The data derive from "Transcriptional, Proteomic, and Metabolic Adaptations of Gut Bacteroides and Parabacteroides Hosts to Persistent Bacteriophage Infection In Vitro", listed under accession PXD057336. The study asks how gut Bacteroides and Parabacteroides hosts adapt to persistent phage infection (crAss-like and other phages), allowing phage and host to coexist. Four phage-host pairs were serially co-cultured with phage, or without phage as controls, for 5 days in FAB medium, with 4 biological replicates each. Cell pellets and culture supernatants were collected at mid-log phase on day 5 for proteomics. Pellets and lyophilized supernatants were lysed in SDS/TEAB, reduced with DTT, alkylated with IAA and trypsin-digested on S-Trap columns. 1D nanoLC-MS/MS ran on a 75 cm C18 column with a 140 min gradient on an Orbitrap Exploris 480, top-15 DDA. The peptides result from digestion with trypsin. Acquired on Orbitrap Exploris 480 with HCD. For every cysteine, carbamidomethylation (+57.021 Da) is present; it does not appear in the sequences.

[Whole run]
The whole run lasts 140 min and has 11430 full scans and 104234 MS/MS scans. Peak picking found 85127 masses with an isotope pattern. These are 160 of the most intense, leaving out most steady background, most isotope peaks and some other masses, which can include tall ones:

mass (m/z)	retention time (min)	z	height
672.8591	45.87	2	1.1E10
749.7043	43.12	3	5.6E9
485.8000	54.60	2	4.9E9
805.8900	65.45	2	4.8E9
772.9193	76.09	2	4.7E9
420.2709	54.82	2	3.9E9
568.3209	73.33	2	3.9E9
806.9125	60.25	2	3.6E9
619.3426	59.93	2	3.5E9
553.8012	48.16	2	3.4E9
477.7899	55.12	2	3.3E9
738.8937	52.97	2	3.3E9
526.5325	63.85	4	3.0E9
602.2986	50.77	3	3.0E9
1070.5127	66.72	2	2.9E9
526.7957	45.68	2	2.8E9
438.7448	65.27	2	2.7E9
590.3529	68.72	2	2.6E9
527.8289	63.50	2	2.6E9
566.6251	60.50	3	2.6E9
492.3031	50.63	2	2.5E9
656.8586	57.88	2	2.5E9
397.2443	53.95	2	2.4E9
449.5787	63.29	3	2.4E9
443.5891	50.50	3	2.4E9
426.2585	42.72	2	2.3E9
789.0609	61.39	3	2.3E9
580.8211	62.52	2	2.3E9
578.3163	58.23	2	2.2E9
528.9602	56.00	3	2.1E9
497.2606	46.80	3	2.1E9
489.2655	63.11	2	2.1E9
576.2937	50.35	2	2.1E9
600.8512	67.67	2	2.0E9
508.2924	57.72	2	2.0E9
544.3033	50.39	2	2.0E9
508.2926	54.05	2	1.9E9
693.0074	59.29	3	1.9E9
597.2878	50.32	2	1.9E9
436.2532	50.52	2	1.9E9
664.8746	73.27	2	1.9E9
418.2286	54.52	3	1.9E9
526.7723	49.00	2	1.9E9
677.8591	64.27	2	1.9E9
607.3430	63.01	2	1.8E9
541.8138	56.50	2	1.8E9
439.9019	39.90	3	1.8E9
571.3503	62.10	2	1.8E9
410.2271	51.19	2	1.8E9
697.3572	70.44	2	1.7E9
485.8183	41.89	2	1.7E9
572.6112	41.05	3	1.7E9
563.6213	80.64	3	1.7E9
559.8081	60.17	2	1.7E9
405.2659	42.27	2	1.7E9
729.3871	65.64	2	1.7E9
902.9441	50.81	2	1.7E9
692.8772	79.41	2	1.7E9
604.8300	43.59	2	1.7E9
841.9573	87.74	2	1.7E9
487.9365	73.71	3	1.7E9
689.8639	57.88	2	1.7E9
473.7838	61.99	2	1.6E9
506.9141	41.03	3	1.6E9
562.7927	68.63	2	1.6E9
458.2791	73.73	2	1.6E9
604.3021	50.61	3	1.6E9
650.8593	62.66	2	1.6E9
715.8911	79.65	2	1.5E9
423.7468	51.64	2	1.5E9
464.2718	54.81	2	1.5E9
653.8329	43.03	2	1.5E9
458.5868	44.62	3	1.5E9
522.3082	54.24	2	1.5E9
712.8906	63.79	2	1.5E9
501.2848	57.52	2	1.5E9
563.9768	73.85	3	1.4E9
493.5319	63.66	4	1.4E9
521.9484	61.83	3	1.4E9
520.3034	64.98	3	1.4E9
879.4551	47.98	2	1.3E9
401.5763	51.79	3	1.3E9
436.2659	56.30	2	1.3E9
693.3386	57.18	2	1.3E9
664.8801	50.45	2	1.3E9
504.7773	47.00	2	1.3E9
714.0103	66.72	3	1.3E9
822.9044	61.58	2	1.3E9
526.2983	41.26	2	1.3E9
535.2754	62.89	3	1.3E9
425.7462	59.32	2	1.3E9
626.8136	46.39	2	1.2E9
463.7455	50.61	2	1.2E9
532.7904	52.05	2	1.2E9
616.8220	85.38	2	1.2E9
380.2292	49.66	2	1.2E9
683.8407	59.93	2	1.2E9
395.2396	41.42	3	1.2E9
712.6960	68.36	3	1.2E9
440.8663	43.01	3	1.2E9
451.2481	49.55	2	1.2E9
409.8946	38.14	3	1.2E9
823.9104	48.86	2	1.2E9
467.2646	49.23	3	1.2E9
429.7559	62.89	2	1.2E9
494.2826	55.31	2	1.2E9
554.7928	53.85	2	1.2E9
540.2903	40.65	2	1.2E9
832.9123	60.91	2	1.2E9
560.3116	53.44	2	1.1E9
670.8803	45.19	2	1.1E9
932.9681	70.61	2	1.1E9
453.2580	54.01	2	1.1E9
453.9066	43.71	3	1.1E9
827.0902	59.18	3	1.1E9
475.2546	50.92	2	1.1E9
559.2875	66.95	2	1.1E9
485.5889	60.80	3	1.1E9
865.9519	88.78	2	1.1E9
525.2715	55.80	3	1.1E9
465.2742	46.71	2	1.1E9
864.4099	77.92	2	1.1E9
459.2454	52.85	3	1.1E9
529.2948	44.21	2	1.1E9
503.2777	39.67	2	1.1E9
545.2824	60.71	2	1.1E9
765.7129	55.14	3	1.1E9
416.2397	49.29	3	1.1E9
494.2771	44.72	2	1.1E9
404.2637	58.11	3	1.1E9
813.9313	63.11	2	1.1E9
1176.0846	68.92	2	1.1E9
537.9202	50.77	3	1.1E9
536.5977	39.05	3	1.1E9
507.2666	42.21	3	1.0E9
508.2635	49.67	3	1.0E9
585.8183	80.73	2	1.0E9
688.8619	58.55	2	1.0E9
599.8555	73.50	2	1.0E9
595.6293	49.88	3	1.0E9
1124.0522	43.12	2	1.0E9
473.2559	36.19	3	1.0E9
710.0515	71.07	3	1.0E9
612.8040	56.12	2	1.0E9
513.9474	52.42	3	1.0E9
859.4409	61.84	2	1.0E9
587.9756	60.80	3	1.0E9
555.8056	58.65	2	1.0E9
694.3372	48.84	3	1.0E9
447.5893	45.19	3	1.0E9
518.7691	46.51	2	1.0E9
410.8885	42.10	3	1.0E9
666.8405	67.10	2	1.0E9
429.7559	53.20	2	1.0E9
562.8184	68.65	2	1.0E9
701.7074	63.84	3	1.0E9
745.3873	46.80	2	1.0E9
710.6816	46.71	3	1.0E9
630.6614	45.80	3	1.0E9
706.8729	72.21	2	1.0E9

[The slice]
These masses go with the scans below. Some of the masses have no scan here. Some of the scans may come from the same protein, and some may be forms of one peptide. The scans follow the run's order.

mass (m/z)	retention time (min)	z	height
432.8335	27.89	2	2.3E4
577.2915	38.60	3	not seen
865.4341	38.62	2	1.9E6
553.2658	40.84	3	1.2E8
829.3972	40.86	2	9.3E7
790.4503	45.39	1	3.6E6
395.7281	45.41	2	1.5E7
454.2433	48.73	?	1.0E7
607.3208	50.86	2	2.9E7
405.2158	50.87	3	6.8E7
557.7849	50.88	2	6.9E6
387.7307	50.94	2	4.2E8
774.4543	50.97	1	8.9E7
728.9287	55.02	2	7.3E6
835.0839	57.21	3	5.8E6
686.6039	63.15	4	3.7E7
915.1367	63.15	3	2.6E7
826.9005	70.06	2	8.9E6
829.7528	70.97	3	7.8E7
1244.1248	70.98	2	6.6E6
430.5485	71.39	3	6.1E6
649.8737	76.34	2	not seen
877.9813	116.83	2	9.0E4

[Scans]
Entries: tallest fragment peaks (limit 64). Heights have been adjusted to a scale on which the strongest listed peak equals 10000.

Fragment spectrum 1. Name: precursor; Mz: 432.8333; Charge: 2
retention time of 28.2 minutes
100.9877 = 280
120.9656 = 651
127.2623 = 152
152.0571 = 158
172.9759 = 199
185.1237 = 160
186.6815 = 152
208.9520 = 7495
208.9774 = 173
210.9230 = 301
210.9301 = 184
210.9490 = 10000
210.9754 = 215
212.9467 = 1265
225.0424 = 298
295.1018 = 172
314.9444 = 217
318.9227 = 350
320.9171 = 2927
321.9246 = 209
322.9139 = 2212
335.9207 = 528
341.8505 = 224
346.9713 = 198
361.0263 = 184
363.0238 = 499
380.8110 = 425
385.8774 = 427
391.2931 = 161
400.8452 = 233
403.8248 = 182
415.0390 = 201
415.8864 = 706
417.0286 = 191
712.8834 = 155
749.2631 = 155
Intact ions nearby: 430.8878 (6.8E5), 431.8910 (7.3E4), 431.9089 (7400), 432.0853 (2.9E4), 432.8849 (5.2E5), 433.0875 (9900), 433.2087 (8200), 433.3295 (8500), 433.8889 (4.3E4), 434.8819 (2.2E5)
Possible sequences: no confident match

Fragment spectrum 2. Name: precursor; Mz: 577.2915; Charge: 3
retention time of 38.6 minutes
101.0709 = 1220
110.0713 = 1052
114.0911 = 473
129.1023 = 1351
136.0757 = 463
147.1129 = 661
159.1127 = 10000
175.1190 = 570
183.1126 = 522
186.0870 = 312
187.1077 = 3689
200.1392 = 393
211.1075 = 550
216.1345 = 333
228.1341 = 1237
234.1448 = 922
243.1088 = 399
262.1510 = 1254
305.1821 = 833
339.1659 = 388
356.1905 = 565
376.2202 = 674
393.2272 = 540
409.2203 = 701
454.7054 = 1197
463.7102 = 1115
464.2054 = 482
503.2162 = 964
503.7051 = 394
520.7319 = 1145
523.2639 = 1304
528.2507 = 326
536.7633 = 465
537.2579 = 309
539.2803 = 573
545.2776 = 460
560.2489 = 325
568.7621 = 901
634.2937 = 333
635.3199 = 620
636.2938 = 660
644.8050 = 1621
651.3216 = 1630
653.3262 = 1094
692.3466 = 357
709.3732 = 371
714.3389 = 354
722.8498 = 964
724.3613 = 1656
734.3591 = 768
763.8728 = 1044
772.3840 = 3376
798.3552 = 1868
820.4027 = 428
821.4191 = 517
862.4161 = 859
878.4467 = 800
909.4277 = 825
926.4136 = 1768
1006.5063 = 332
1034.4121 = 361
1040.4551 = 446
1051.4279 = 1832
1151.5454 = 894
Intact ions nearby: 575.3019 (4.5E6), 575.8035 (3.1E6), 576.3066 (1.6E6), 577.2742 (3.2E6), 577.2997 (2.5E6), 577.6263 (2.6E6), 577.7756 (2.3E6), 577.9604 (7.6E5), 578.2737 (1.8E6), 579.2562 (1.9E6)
Possible sequences: {"SVVGVHGNAGQANYAASK": 0.99}
Matched peaks:
immonium Q: 101.07
immonium H: 110.07
y1-H2O: 129.10
immonium Y: 136.08
y1: 147.11
a2: 159.11
internal NA: 186.09
b2: 187.11
y2-H2O: 216.13
y2: 234.14
internal GNA: 243.11
y3: 305.18
y4: 376.22
internal VGVH: 393.23
y5: 539.28
y6-H2O: 635.32
y6-NH3: 636.29
y13²⁺: 644.81
y6: 653.33
y15-NH3²⁺: 714.34
y15²⁺: 722.85
y7: 724.36
y16-NH3²⁺: 763.87
y16²⁺: 772.38
b9: 821.42
b10: 878.45
b11: 1006.51
y12: 1151.55

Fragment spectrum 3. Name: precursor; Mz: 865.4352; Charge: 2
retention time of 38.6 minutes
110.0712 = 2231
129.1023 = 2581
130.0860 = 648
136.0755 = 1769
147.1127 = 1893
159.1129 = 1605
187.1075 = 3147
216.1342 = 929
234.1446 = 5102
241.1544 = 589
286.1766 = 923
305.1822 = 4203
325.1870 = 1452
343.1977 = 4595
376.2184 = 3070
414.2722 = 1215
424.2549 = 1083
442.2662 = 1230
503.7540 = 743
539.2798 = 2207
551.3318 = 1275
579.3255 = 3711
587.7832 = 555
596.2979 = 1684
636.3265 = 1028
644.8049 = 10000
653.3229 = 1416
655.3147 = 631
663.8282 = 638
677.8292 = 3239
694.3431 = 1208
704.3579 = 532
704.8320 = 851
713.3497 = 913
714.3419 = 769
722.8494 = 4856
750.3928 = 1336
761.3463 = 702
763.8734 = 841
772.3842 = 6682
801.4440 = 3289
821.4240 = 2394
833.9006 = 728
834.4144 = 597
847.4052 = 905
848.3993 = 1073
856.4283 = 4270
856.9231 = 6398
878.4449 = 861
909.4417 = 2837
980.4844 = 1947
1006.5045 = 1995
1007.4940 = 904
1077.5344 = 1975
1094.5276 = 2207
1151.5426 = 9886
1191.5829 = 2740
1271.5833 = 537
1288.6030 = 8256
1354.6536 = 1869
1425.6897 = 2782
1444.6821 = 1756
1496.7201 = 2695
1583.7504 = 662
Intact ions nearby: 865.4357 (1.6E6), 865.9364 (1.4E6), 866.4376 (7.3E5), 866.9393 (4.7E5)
The same neutral mass as scan 2, at another charge and at about the same time. The peaks in common include that scan's y3, y4, y5, y6, y12, y13²⁺, y15²⁺ and y16²⁺.
Possible sequences: {"SVVGVHGNAGQANYAASK": 0.99}
Matched peaks:
immonium H: 110.07
y1-H2O: 129.10
y1-NH3: 130.09
immonium Y: 136.08
y1: 147.11
a2: 159.11
b2: 187.11
y2-H2O: 216.13
y2: 234.14
b3: 286.18
y3: 305.18
b4-H2O: 325.19
b4: 343.20
y4: 376.22
a5: 414.27
b5-H2O: 424.25
b5: 442.27
b11²⁺: 503.75
y5: 539.28
a6: 551.33
b6: 579.33
b13-NH3²⁺: 587.78
b13²⁺: 596.30
y13²⁺: 644.80
y6: 653.32
b14²⁺: 677.83
y14²⁺: 694.34
b15-NH3²⁺: 704.83
b15²⁺: 713.35
y15-NH3²⁺: 714.34
y15²⁺: 722.85
b8: 750.39
y16-NH3²⁺: 763.87
y16²⁺: 772.38
b9: 821.42
y8-H2O: 834.41
parent-H2O²⁺: 856.43
parent-NH3²⁺: 856.92
b10: 878.44
y9: 909.44
y10: 980.48
b11: 1006.50
b12: 1077.53
y11: 1094.53
y12: 1151.54
b13: 1191.58
y13-NH3: 1271.58
y13: 1288.60
b14: 1354.65
b15: 1425.69
y15: 1444.68
b16: 1496.72
b17: 1583.75

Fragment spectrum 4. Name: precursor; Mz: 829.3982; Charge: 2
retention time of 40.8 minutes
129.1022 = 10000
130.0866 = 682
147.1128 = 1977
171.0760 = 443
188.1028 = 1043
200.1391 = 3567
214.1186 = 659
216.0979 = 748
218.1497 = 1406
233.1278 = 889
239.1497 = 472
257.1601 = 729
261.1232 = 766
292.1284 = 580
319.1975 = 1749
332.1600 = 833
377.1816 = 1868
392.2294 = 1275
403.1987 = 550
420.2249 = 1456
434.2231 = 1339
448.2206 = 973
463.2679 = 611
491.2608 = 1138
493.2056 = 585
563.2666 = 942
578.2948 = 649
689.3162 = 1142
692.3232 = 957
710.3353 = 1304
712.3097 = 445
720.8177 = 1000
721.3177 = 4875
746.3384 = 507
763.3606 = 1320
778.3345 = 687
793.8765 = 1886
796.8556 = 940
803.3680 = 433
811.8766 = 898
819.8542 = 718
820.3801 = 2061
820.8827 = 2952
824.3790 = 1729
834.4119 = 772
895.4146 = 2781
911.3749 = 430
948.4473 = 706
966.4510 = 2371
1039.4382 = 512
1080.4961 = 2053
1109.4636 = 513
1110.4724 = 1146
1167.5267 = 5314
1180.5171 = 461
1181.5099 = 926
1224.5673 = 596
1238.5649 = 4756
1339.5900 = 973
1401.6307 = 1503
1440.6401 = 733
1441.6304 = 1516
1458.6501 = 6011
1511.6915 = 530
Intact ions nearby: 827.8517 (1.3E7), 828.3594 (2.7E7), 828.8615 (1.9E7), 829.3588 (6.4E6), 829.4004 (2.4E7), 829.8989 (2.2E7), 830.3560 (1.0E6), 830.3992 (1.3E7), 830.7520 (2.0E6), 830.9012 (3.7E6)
Possible sequences: {"AKGYASNAANFEDTAK": 0.99}
Matched peaks:
y1-H2O: 129.10
y1-NH3: 130.09
y1: 147.11
b2: 200.14
y2: 218.15
b3-H2O: 239.15
b3: 257.16
internal GYA: 292.13
y3: 319.20
a4: 392.23
b4-NH3: 403.20
b4: 420.22
y4: 434.22
a5: 463.27
b5: 491.26
y5: 563.27
b6: 578.29
y6: 710.34
b14-NH3²⁺: 712.31
b14²⁺: 720.82
y14-NH3²⁺: 721.32
y15²⁺: 793.88
parent-NH3²⁺: 820.88
y7: 824.38
b9: 834.41
y8: 895.41
b10: 948.45
y9: 966.45
y10: 1080.50
y11: 1167.53
b12: 1224.57
y12: 1238.56
b13: 1339.59
y13: 1401.63
b14: 1440.64
y14-NH3: 1441.63
y14: 1458.65

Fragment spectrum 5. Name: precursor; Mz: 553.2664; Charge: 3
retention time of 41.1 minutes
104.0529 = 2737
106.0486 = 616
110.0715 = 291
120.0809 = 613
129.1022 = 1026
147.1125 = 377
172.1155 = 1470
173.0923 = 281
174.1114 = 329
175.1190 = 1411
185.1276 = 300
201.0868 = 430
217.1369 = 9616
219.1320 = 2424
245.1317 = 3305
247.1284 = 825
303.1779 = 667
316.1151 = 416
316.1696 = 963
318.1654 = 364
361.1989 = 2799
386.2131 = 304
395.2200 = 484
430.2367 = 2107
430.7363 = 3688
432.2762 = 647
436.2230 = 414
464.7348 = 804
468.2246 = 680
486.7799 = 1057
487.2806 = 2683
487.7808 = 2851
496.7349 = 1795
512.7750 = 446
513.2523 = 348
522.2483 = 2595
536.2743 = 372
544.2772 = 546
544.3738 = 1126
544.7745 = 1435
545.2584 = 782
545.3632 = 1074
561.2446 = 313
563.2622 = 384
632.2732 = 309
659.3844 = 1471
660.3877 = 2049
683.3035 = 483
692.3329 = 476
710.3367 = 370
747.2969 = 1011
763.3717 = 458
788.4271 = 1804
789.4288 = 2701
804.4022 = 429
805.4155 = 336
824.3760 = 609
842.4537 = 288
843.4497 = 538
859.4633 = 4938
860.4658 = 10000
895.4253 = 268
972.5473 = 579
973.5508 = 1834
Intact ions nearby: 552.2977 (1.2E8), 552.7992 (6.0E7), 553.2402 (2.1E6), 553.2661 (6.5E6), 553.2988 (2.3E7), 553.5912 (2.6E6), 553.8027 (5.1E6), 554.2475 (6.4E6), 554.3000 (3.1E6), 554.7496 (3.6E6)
Same neutral mass as scan 4, in a different charge state and at about the same time. Recurring here: that scan's y1, y5, y6, y7 and y8.
Possible sequences: {"AKGYASNAANFEDTAK": 0.90}
Matched peaks:
b3-H2O²⁺: 120.08
y1-H2O: 129.10
y1: 147.11
y5-H2O: 545.26
y5: 563.26
b7: 692.33
y6: 710.34
b8: 763.37
y7: 824.38
y8: 895.43
Further peaks fit a co-eluting peptide: MLAEDLKQR (2+, m/z 552.30): y1 175.12, b2 245.13, y2 303.18, b3 316.17, y5 659.38, y6 788.43, y7 859.46, y8 972.55

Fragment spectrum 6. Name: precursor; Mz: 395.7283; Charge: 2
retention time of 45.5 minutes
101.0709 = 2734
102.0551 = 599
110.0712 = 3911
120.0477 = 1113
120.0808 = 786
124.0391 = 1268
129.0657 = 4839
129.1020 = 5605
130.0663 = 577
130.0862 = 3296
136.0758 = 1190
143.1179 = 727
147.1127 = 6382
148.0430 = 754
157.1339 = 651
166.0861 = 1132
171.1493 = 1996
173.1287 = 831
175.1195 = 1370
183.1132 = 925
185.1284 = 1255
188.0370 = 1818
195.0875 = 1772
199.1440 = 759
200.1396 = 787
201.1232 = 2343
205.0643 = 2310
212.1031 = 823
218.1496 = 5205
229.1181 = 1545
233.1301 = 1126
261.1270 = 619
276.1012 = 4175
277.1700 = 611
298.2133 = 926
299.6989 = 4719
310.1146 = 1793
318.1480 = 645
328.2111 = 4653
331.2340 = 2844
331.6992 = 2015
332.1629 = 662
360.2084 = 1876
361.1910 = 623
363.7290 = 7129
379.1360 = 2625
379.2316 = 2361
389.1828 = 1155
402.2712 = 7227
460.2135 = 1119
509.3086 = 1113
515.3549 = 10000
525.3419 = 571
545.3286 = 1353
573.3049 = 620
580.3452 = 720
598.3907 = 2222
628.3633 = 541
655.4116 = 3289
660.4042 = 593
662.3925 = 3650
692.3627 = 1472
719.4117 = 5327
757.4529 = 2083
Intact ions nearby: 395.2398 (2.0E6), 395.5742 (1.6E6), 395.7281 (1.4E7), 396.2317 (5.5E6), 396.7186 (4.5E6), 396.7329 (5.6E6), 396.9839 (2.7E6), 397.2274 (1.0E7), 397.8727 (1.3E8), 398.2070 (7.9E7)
Possible sequences: {"AGM[Oxidation]IALAK": 0.99}
Matched peaks:
a2: 101.07
b2: 129.07
y1-H2O: 129.10
y1-NH3: 130.09
y1: 147.11
internal IA-CO: 157.13
internal IA: 185.13
y2-H2O: 200.14
y2-NH3: 201.12
internal GM[Oxidation]: 205.06
b3-CH4SO: 212.10
y2: 218.15
internal M[Oxidation]I-CO: 233.13
internal M[Oxidation]I: 261.13
b3: 276.10
internal IAL: 298.21
y6-CH4SO²⁺: 299.70
internal GM[Oxidation]I: 318.15
y7-CH4SO²⁺: 328.21
y3: 331.23
y6²⁺: 331.70
internal M[Oxidation]IA: 332.16
y7²⁺: 360.21
a4: 361.19
parent-CH4SO²⁺: 363.73
b4: 389.18
y4: 402.27
b6-CH4SO: 509.31
y5: 515.35
b6: 573.30
b7-CH4SO: 580.35
y6-CH4SO: 598.39
y7-CH4SO: 655.41
y6: 662.39
y7: 719.41

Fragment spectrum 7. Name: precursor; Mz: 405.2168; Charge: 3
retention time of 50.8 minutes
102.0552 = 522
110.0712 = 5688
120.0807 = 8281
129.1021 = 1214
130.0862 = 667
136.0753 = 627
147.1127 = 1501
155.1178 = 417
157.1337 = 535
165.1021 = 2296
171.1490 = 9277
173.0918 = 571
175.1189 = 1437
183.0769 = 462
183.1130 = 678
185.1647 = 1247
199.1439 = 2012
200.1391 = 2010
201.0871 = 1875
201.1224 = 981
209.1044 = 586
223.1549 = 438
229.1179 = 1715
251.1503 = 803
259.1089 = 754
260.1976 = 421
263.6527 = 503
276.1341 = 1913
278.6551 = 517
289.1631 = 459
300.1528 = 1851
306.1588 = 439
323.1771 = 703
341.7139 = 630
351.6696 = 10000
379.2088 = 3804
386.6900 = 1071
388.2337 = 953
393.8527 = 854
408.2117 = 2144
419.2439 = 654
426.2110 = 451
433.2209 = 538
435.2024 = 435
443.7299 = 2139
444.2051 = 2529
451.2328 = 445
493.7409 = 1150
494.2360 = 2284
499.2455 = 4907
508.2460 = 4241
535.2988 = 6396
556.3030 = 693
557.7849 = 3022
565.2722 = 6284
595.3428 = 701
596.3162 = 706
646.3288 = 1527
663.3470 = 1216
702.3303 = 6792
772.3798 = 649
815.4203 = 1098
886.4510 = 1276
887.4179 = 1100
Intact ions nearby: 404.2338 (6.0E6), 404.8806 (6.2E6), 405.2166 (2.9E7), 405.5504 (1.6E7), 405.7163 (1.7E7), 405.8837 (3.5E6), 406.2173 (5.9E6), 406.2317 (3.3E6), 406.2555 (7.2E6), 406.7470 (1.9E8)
Possible sequences: {"VVEAIHADFGR": 0.99}
Matched peaks:
immonium E: 102.06
immonium H: 110.07
immonium F: 120.08
a2: 171.15
internal EA-CO: 173.09
y1: 175.12
internal EA-H2O: 183.08
b2: 199.14
internal EA: 201.09
internal VE-CO: 201.12
internal HA: 209.10
internal IH-CO: 223.15
internal VE: 229.12
internal IH: 251.15
internal VEA: 300.15
y6²⁺: 351.67
y3: 379.21
y7²⁺: 408.21
y8²⁺: 443.73
internal EAIH: 451.23
y4: 494.24
y9-H2O²⁺: 499.25
y9²⁺: 508.25
y10²⁺: 557.78
y5: 565.27
y6: 702.33
y7: 815.42
y8: 886.45

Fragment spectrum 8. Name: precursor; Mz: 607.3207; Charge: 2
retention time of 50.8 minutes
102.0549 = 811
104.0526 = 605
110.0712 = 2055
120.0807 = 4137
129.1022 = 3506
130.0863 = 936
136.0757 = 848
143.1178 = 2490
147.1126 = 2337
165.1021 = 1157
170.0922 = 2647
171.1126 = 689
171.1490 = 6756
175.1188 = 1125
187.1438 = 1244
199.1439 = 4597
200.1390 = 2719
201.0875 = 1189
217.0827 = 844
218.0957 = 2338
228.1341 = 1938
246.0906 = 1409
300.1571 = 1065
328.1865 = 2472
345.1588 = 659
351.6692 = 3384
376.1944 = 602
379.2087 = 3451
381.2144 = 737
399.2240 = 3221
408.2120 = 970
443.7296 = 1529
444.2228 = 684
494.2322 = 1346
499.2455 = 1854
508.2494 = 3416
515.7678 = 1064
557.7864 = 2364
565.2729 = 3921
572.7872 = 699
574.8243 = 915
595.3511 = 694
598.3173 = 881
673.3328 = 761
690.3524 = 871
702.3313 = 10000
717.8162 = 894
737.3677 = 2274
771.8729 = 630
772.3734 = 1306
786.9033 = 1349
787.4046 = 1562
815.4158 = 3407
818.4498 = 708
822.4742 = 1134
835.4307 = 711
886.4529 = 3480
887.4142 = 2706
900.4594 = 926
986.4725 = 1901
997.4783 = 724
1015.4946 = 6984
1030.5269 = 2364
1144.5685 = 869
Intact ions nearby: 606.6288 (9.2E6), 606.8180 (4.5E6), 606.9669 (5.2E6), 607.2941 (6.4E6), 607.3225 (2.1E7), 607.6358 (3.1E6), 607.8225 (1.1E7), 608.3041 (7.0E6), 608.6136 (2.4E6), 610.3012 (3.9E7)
The same neutral mass as scan 7, in a different charge state and at about the same time. The peaks in common include scan 7's y6, y6²⁺, y7, y7²⁺, y8, y8²⁺, y9²⁺ and y10²⁺.
Possible sequences: {"VVEAIHADFGR": 0.99}
Matched peaks:
immonium E: 102.05
immonium H: 110.07
immonium F: 120.08
a2: 171.15
y1: 175.12
b2: 199.14
internal EA: 201.09
internal VEA: 300.16
b3: 328.19
y6²⁺: 351.67
y3: 379.21
b4-H2O: 381.21
b4: 399.22
y7²⁺: 408.21
y8²⁺: 443.73
y4: 494.23
y9-H2O²⁺: 499.25
y9²⁺: 508.25
y10²⁺: 557.79
y5: 565.27
parent-H2O²⁺: 598.32
y6: 702.33
y7: 815.42
b8: 835.43
y8: 886.45
y9-H2O: 997.48
y9: 1015.49
Further peaks fit a co-eluting peptide: NMVSEINPDKNSLGSRG (3+, m/z 606.63): b2 246.09, b3 345.16, y4 376.19, y7 690.35, y8 818.45, y10 1030.53, y11 1144.57

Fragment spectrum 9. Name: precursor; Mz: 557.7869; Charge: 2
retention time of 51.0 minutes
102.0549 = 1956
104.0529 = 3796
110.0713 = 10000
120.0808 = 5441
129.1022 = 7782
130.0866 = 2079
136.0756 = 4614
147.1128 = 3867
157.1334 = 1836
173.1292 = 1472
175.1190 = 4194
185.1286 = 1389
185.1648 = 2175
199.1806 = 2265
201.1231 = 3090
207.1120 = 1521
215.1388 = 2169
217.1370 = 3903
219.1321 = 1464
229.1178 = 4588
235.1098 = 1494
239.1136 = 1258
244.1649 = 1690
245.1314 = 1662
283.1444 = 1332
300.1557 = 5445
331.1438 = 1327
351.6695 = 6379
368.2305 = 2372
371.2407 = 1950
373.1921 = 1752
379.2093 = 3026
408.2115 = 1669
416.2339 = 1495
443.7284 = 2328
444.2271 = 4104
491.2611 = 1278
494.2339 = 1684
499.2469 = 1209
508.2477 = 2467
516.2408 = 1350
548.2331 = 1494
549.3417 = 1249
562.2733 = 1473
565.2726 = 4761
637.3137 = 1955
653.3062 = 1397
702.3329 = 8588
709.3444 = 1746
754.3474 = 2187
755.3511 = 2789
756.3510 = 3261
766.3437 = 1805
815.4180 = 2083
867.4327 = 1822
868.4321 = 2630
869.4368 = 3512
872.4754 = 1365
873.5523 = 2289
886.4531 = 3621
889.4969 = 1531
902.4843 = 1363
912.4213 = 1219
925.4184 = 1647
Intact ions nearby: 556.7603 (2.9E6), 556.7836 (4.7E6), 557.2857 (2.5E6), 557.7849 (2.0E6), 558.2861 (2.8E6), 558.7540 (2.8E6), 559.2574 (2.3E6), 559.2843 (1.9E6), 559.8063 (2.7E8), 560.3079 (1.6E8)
Against scan 8, this peptide measures about 99.07 Da lighter. The two peak together, so the shorter may have broken off the longer in the ion source. The peaks in common include that scan's y5, y6, y6²⁺, y7, y7²⁺, y8, y8²⁺ and y9²⁺. Shifted by that mass: scan 8's b3 to 229.12 (b2 here), b4 to 300.16 (b3 here).
Possible sequences: {"VEAIHADFGR": 0.99}
Matched peaks:
immonium E: 102.05
immonium H: 110.07
immonium F: 120.08
internal AI-CO: 157.13
y1: 175.12
internal AI: 185.13
a2: 201.12
b2: 229.12
b3: 300.16
y6²⁺: 351.67
y3: 379.21
y7²⁺: 408.21
y8²⁺: 443.73
y4: 494.23
y9-H2O²⁺: 499.25
y9²⁺: 508.25
y5: 565.27
y6: 702.33
y7: 815.42
y8: 886.45

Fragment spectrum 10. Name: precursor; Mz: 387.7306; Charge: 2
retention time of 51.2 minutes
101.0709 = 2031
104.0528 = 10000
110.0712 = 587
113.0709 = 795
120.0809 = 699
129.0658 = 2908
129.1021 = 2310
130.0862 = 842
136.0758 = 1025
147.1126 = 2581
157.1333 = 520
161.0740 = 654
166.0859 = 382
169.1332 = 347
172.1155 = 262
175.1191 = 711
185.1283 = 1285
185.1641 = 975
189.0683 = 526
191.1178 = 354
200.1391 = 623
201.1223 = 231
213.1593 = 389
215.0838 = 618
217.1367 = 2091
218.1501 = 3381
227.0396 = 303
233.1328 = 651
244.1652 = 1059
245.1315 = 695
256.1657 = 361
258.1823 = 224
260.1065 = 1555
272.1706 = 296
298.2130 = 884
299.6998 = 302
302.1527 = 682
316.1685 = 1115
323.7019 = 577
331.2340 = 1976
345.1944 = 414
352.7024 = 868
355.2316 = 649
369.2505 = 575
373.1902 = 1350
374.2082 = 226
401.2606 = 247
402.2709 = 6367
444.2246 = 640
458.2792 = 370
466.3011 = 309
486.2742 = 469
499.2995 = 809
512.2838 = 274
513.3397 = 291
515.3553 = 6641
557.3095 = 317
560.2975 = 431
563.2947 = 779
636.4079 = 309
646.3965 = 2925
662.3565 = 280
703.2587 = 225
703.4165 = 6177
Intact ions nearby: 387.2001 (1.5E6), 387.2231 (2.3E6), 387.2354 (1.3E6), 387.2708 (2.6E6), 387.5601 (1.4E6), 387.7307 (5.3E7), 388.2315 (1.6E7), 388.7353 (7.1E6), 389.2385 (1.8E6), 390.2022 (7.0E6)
Relative to scan 6, this peptide measures about 16.00 Da lighter. Recurring here: that scan's b2, y1, y2, y3, y4 and y5. Moved by the same mass, divided by the ion's charge: that scan's b3 to 260.11, b4 to 373.19, b6 to 557.31, y6 to 646.40, y6²⁺ to 323.70.
Possible sequences: {"AGMIALAK": 0.99}
Matched peaks:
a2: 101.07
immonium M: 104.05
b2: 129.07
y1-H2O: 129.10
y1-NH3: 130.09
y1: 147.11
internal IA-CO: 157.13
internal GM-CO: 161.07
internal IA: 185.13
internal GM: 189.07
y2-H2O: 200.14
y2-NH3: 201.12
internal MI-CO: 217.14
y2: 218.15
internal MI: 245.13
internal ALA: 256.17
y5²⁺: 258.18
b3: 260.11
internal IAL: 298.21
internal GMI: 302.15
internal MIA: 316.17
y6²⁺: 323.70
y3: 331.23
a4: 345.19
internal IALA: 369.25
b4: 373.19
y4: 402.27
b5: 444.22
y5: 515.36
b6: 557.31
y6: 646.40
y7: 703.42

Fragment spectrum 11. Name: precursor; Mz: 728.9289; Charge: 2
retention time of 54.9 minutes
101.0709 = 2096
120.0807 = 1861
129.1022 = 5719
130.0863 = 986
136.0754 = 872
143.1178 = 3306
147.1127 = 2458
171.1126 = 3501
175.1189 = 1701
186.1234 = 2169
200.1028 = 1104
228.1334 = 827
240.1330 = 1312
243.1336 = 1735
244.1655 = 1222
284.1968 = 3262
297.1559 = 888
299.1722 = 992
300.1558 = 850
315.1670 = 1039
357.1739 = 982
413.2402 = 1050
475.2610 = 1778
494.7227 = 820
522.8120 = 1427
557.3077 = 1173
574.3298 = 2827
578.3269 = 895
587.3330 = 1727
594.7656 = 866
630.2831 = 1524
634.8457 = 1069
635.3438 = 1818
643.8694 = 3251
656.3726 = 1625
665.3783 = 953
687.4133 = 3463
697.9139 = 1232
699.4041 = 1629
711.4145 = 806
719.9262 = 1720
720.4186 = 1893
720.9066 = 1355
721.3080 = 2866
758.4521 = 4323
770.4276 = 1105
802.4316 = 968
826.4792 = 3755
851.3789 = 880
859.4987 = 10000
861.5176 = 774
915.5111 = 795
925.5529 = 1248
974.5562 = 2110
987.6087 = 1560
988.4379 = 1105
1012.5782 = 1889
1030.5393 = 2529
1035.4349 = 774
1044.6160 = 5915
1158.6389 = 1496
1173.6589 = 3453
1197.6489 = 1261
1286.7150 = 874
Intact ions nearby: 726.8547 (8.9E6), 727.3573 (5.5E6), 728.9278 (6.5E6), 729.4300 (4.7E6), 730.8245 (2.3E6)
Possible sequences: {"GLLEGKTAIVTGAAR": 0.99}
Matched peaks:
a2: 143.12
b2: 171.11
y1: 175.12
internal GK: 186.12
internal GAA: 200.10
internal LE: 243.13
b3: 284.20
internal EGK-H2O: 297.16
internal LEG: 300.16
internal EGK: 315.17
b4: 413.24
y5: 475.26
y11²⁺: 522.81
y6-NH3: 557.31
y6: 574.33
y12-H2O²⁺: 578.33
y12²⁺: 587.33
y13²⁺: 643.87
y7: 687.41
b7: 699.40
parent-H2O²⁺: 719.93
parent-NH3²⁺: 720.42
y8: 758.45
y9: 859.50
y11: 1044.62
y12: 1173.66
Further peaks fit a co-eluting peptide: AVQKDIDVAADALK (2+, m/z 728.90): y1 147.11, b3 299.17, y8 802.43, y9 915.51, y10 1030.54, y11 1158.64

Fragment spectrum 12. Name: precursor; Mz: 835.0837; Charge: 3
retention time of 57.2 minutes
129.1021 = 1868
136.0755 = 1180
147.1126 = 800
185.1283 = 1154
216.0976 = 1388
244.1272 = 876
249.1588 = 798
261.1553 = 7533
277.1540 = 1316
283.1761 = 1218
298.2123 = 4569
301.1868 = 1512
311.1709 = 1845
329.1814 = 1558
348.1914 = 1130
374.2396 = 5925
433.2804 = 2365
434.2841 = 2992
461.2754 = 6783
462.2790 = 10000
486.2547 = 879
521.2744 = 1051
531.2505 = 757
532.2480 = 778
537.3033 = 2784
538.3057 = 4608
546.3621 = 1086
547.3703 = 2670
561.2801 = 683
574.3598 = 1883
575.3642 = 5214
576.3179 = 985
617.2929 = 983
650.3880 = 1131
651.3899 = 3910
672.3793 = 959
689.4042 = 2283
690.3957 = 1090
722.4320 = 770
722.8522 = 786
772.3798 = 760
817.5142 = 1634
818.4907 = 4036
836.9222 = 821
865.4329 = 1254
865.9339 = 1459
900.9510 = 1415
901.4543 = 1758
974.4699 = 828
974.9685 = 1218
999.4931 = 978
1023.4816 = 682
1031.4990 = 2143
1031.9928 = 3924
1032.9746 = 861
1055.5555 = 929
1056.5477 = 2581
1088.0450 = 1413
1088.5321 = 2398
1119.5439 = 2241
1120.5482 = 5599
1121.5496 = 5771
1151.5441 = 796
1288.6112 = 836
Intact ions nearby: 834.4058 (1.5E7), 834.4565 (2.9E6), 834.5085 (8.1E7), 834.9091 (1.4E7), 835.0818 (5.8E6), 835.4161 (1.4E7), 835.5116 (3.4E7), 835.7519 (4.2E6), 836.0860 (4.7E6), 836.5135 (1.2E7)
Relative to scan 3, this peptide measures about 773.37 Da heavier. Shared peaks include that scan's y1, y12, y13, y15²⁺ and y16²⁺. Shifted by that mass, divided by the ion's charge: that scan's y13²⁺ to 1031.50 (y21²⁺ here).
Possible sequences: {"AGSIINM[Oxidation]ASVVGVHGNAGQANYAASK": 0.90}
Matched peaks:
y1-H2O: 129.10
immonium Y: 136.08
y1: 147.11
b3: 216.10
a4: 301.19
b4-H2O: 311.17
b4: 329.18
y5-H2O: 521.27
y15²⁺: 722.85
y16²⁺: 772.38
y18²⁺: 865.43
y18²⁺ iso1: 865.93
y19²⁺: 900.95
y19²⁺ iso1: 901.45
y20²⁺: 974.47
y20²⁺ iso1: 974.97
y21-CH4SO²⁺: 999.49
y21²⁺: 1031.50
y21²⁺ iso1: 1031.99
y12: 1151.54
y13: 1288.61

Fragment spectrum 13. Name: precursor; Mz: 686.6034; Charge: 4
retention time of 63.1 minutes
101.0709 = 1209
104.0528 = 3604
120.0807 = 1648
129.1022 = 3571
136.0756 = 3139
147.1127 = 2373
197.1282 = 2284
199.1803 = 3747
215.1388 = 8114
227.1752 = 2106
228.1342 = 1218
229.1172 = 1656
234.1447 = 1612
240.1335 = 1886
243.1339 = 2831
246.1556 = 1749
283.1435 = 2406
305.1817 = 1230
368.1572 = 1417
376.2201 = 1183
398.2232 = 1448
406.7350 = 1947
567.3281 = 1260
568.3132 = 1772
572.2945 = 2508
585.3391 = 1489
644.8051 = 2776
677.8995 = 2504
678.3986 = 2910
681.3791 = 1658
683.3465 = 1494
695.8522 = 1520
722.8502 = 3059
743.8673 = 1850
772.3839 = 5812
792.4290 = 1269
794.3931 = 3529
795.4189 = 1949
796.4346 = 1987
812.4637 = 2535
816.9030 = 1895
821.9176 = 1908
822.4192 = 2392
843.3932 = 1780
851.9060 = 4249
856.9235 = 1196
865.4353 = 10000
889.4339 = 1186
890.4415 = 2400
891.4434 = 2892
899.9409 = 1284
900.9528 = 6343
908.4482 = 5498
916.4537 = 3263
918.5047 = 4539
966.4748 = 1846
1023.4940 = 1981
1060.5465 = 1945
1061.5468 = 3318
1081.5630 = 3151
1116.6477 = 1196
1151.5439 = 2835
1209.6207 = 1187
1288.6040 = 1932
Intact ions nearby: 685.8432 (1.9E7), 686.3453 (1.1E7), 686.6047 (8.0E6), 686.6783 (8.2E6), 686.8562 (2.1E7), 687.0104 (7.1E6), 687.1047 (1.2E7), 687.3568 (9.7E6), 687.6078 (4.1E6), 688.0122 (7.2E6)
Against scan 3, this peptide measures about 1013.53 Da heavier. The peaks in common include that scan's y2, y3, y4, y12, y13, y13²⁺, y15²⁺ and y16²⁺.
Possible sequences: {"QKAGSIINMASVVGVHGNAGQANYAASK": 0.99}
Matched peaks:
a1: 101.07
immonium M: 104.05
b2-H2O²⁺: 120.08
y1-H2O: 129.10
immonium Y: 136.08
y1: 147.11
internal II-CO: 199.18
internal II: 227.18
internal IN: 228.13
y2: 234.14
b2-NH3: 240.13
y3: 305.18
y4: 376.22
b8-NH3²⁺: 398.22
b8²⁺: 406.74
b6-H2O: 567.33
b6-NH3: 568.31
b6: 585.34
y13²⁺: 644.81
y15²⁺: 722.85
y16²⁺: 772.38
b8: 812.46
y17²⁺: 821.92
y17²⁺ iso1: 822.42
y18-NH3²⁺: 856.92
y18²⁺: 865.44
y19²⁺: 900.95
y20²⁺: 966.47
y21²⁺: 1023.49
y12: 1151.54
y13: 1288.60
Further peaks fit a co-eluting peptide: EILDTNYQGEVINHDVAK (3+, m/z 686.68): b2 243.13, b5 572.29, y6 683.35, y7 796.43, y10 1081.56, y11 1209.62

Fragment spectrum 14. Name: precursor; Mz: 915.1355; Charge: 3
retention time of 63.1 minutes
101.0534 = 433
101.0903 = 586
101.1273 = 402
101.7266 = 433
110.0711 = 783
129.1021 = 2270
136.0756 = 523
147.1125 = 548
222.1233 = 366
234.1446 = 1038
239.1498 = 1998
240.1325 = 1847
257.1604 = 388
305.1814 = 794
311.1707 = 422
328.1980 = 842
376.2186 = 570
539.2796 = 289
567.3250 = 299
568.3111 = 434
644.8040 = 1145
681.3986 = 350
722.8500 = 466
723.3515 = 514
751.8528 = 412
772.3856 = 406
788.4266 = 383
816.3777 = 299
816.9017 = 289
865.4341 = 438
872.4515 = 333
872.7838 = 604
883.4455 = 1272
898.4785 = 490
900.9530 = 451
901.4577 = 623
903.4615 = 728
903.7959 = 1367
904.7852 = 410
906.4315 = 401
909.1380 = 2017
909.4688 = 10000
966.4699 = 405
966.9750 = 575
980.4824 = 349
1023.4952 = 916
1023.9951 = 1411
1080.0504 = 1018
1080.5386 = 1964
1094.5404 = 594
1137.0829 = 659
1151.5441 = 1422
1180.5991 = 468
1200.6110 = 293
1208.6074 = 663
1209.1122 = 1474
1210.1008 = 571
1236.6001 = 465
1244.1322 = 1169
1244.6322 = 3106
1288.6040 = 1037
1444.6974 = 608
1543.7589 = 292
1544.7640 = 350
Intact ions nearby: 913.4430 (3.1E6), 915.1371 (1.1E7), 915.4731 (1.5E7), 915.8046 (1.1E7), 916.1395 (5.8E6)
Same neutral mass as scan 13, in a different charge state and at about the same time. The peaks in common include scan 13's y13, y13²⁺, y15²⁺, y16²⁺, y18²⁺, y19²⁺, y20²⁺ and y21²⁺.
Possible sequences: {"QKAGSIINMASVVGVHGNAGQANYAASK": 0.99}
Matched peaks:
immonium H: 110.07
y1-H2O: 129.10
immonium Y: 136.08
y1: 147.11
y2: 234.14
b2-H2O: 239.15
b2-NH3: 240.13
b2: 257.16
y3: 305.18
b3-NH3: 311.17
b3: 328.20
y4: 376.22
y5: 539.28
b6-H2O: 567.33
b6-NH3: 568.31
y13²⁺: 644.80
b7-NH3: 681.40
y15²⁺: 722.85
y15²⁺ iso1: 723.35
y16²⁺: 772.39
b16-NH3²⁺: 788.43
y18²⁺: 865.43
y27³⁺: 872.45
y27³⁺ iso1: 872.78
y19²⁺: 900.95
y19²⁺ iso1: 901.46
parent-H2O³⁺: 909.14
parent-NH3³⁺: 909.47
y20²⁺: 966.47
y20²⁺ iso1: 966.98
y10: 980.48
y21²⁺: 1023.50
y21²⁺ iso1: 1024.00
y12: 1151.54
y25²⁺: 1208.61
y25²⁺ iso1: 1209.11
y26²⁺: 1244.13
y26²⁺ iso1: 1244.63
y13: 1288.60
y15: 1444.70
y16: 1543.76
y16 iso1: 1544.76

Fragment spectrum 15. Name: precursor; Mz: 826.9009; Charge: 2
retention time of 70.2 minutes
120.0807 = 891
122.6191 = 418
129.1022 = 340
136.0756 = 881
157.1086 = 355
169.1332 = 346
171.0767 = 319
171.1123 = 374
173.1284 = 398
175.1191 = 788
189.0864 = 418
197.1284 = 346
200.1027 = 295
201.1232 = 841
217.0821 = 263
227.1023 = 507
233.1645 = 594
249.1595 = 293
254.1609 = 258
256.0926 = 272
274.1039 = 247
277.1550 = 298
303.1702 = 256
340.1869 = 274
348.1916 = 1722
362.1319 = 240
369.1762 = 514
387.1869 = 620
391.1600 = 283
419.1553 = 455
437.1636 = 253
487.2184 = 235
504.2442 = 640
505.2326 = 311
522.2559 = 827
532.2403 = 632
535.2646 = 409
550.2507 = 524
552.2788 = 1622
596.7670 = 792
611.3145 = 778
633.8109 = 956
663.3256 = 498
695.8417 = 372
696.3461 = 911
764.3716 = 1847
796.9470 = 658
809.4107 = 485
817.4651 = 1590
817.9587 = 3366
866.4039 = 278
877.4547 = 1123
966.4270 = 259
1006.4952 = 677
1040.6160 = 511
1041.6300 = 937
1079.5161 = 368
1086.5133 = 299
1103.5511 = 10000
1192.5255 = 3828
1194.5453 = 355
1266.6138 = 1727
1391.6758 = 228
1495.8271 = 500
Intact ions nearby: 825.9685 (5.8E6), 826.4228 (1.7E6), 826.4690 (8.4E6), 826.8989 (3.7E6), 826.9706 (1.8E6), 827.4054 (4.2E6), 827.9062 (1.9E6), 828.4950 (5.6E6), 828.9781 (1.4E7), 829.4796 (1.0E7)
Possible sequences: {"SIFIPETSENSCIR": 0.85}
Matched peaks:
immonium F: 120.08
y1-H2O: 157.11
a2: 173.13
y1: 175.12
b2: 201.12
b3: 348.19
y4: 535.26
y10²⁺: 596.77
y8: 966.43
y10: 1192.53

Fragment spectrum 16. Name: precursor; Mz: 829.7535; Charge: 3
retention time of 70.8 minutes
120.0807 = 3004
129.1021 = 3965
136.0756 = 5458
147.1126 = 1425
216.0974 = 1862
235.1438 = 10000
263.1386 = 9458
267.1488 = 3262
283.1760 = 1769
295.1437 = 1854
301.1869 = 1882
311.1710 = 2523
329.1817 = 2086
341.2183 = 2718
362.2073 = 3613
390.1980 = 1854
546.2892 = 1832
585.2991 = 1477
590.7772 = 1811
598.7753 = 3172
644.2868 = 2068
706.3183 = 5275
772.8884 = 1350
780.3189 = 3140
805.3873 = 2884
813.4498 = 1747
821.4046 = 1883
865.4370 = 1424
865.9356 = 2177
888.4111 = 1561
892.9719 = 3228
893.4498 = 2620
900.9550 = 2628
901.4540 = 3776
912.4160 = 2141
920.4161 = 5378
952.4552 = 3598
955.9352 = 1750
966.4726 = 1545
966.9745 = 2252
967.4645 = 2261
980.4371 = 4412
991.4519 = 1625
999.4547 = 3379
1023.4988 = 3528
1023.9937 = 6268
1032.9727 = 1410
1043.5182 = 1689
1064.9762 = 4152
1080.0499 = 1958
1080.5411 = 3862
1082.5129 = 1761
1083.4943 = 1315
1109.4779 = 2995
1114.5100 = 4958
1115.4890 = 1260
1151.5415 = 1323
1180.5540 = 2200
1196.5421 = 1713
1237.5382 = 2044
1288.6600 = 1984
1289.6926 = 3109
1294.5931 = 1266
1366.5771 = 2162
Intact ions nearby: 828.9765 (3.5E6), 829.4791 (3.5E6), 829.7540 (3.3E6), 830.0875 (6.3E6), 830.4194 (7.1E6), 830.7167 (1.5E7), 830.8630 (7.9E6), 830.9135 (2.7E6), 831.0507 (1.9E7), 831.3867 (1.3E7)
Against scan 12, the neutral mass is about 15.99 Da lighter. The peaks in common include that scan's b3, b4, y1, y12, y18²⁺ and y19²⁺. Moved by the same mass, divided by the ion's charge: scan 12's y20²⁺ to 966.47, y21²⁺ to 1023.50.
Possible sequences: {"AGSIINMASVVGVHGNAGQANYAASK": 0.90}
Matched peaks:
y1-H2O: 129.10
immonium Y: 136.08
y1: 147.11
b3: 216.10
a4: 301.19
b4-H2O: 311.17
b4: 329.18
y18²⁺: 865.44
y18²⁺ iso1: 865.94
y19²⁺: 900.96
y19²⁺ iso1: 901.45
y20²⁺: 966.47
y20²⁺ iso1: 966.97
y21²⁺: 1023.50
y21²⁺ iso1: 1023.99
y12: 1151.54
Further peaks fit a co-eluting peptide: YVVMSAPSKDDTPM[Oxidation]FVCGVNEK (3+, m/z 830.71): b2 263.14, b3 362.21, y3 390.20, y5 546.29, y6 706.32, y7 805.39, y8 952.46, y10 1196.54, b12 1294.59

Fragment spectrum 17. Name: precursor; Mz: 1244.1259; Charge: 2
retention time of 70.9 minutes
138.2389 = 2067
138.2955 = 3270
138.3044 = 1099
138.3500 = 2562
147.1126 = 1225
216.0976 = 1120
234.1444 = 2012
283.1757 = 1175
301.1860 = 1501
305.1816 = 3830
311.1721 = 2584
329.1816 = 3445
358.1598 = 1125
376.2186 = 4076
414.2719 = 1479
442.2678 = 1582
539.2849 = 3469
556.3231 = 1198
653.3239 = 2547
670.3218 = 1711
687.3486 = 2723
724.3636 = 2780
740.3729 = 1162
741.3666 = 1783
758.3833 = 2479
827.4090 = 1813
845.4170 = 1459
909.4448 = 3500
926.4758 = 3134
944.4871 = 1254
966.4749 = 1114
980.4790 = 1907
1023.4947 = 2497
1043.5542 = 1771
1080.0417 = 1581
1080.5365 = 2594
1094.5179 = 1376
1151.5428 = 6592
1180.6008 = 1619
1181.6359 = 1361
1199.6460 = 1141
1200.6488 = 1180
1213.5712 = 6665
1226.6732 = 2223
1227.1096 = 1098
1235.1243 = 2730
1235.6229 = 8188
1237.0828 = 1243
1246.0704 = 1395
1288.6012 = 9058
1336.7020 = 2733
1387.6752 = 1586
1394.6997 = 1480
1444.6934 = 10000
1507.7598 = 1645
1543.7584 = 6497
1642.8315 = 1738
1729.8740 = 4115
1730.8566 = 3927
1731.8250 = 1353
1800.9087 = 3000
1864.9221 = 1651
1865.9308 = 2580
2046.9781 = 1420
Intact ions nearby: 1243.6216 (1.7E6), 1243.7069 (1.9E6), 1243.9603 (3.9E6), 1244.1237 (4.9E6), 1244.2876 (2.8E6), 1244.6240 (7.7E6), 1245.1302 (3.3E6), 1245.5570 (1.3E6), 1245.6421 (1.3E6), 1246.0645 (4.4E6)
Same neutral mass as scan 16, at another charge and at about the same time. Recurring here: that scan's b3, b4, y1, y12, y20²⁺ and y21²⁺.
Possible sequences: {"AGSIINMASVVGVHGNAGQANYAASK": 0.99}
Matched peaks:
y1: 147.11
b3: 216.10
y2: 234.14
a4: 301.19
y3: 305.18
b4-H2O: 311.17
b4: 329.18
y4: 376.22
a5: 414.27
b5: 442.27
y5: 539.28
y6: 653.32
b7-NH3: 670.32
b7: 687.35
y7: 724.36
b8-H2O: 740.37
b8-NH3: 741.37
b8: 758.38
b9-H2O: 827.41
b9: 845.42
y9: 909.44
b10-H2O: 926.48
b10: 944.49
y20²⁺: 966.47
y10: 980.48
y21²⁺: 1023.49
b11: 1043.55
y22²⁺: 1080.04
y22²⁺ iso1: 1080.54
y11: 1094.52
y12: 1151.54
b13-H2O: 1181.64
b13: 1199.65
b13 iso1: 1200.65
parent-H2O²⁺: 1235.12
y13: 1288.60
b14: 1336.70
y14: 1387.68
y15: 1444.69
b16: 1507.76
y16: 1543.76
y17: 1642.83
y18: 1729.87
y19: 1800.91

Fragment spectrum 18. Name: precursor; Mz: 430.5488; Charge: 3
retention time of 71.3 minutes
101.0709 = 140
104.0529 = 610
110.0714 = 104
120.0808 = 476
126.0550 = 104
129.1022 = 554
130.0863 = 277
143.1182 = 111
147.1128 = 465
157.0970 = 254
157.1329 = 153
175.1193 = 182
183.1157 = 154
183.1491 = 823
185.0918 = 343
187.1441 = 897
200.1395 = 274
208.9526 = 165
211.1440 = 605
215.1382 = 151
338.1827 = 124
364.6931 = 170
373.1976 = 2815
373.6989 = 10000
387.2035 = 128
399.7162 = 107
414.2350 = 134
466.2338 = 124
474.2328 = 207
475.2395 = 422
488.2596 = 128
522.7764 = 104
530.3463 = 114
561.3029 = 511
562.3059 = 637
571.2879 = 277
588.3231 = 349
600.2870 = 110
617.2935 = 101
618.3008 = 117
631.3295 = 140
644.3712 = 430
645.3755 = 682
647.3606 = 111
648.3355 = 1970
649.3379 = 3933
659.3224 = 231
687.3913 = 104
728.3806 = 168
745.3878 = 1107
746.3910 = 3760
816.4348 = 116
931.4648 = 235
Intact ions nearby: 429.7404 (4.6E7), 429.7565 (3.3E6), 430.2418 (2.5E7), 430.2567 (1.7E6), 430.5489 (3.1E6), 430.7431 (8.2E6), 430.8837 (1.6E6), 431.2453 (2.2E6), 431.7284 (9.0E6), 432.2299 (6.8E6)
Possible sequences: {"MNLDEVLHYR": 0.90}
Matched peaks:
immonium M: 104.05
immonium H: 110.07
y1: 175.12
y2: 338.18
y6-H2O²⁺: 399.72
y7²⁺: 466.23
y3: 475.24
y8²⁺: 522.78
y4: 588.32
y5: 687.39
y6: 816.43
y7: 931.46

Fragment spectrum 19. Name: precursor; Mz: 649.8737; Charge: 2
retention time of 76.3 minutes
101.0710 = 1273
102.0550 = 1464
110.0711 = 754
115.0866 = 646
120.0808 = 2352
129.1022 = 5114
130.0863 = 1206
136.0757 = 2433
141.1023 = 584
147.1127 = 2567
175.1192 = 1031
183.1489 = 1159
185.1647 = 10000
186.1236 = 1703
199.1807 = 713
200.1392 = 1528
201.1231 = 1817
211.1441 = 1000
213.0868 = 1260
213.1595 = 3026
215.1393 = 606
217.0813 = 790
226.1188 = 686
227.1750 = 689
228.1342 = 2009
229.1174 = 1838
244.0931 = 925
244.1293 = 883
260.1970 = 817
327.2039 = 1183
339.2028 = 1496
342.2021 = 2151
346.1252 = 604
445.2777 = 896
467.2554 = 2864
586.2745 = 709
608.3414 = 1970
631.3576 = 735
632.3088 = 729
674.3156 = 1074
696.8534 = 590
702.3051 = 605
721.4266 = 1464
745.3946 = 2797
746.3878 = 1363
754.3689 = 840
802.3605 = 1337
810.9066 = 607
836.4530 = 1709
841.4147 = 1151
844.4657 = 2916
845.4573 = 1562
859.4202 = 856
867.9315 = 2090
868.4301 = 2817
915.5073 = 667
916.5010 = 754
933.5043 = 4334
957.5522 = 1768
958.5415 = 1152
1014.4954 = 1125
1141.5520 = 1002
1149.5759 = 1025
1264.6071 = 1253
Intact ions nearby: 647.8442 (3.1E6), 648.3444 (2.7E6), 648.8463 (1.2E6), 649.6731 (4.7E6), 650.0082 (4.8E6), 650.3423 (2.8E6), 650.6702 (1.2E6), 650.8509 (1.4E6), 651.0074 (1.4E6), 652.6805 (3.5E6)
Possible sequences: {"IDILVNNAGITR": 0.99}
Matched peaks:
y1: 175.12
a2: 201.12
b2: 229.12
b3: 342.20
y6: 631.36
y7: 745.39
b8-NH3: 836.45
y8: 844.47
y9: 957.55
Further peaks fit a co-eluting peptide: VINLDKDSEPDIYNAIK (3+, m/z 649.67): y1 147.11, b2 213.16, y2 260.20, b3 327.20, y4 445.28, y5 608.34, y6 721.43, y8 933.50, y10 1149.58, y11 1264.61

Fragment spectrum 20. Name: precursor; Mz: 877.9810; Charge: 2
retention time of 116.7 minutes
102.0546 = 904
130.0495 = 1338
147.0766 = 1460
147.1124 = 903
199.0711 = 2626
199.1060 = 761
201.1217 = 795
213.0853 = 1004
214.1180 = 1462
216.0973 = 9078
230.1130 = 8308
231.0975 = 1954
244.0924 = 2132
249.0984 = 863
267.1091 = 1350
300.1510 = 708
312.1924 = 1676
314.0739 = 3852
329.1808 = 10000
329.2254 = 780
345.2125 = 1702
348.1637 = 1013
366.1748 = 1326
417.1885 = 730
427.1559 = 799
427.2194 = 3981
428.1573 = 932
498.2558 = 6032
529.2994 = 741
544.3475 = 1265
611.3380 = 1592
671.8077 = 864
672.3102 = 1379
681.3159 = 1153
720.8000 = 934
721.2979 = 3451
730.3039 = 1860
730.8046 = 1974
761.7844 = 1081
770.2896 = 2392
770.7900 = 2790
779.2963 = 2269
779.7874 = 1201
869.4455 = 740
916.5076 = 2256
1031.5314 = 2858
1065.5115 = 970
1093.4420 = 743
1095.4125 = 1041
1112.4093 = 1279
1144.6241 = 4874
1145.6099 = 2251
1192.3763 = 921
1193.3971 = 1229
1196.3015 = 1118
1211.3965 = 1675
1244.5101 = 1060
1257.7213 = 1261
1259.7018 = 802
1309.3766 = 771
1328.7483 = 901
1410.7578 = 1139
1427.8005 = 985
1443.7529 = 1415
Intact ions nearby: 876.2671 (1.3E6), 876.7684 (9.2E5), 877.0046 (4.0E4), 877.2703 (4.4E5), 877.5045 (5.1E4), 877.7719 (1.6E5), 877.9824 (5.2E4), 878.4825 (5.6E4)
Possible sequences: no peptide assigned

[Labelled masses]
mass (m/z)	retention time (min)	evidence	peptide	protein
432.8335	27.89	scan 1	unassigned	-
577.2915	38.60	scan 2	SVVGVHGNAGQANYAASK	fabG
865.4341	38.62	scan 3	SVVGVHGNAGQANYAASK	fabG
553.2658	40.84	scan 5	AKGYASNAANFEDTAK	fabG
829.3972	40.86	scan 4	AKGYASNAANFEDTAK	fabG
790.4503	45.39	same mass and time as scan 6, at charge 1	AGM[Oxidation]IALAK	fabG
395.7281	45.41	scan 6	AGM[Oxidation]IALAK	fabG
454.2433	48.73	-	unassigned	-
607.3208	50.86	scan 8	VVEAIHADFGR	fabG
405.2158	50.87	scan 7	VVEAIHADFGR	fabG
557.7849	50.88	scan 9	VEAIHADFGR	fabG
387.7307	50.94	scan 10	AGMIALAK	fabG
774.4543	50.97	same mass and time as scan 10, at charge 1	AGMIALAK	fabG
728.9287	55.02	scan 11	GLLEGKTAIVTGAAR	fabG
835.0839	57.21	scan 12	AGSIINM[Oxidation]ASVVGVHGNAGQANYAASK	fabG
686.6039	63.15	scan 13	QKAGSIINMASVVGVHGNAGQANYAASK	fabG
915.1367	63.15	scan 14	QKAGSIINMASVVGVHGNAGQANYAASK	fabG
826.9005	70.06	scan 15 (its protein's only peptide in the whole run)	SIFIPETSENSCIR	Uncharacterized protein (A0A412NV57) (rests on one peptide)
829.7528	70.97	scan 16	AGSIINMASVVGVHGNAGQANYAASK	fabG
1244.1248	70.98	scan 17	AGSIINMASVVGVHGNAGQANYAASK	fabG
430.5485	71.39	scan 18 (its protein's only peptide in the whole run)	MNLDEVLHYR	mhqN (rests on one peptide)
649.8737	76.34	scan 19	IDILVNNAGITR	fabG
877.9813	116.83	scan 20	unassigned	-

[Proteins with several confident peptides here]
- Scans 2, 3, 4, 5, 6, 7, 8, 9, 10, 11, 12, 13, 14, 16, 17 and 19: 9 peptides of 3-oxoacyl-[acyl-carrier-protein] reductase (fabG, A0A3E4KPD0, Bacteroides intestinalis). These scans cover residues 2-16, 58-96 and 133-168 of its 248 residues.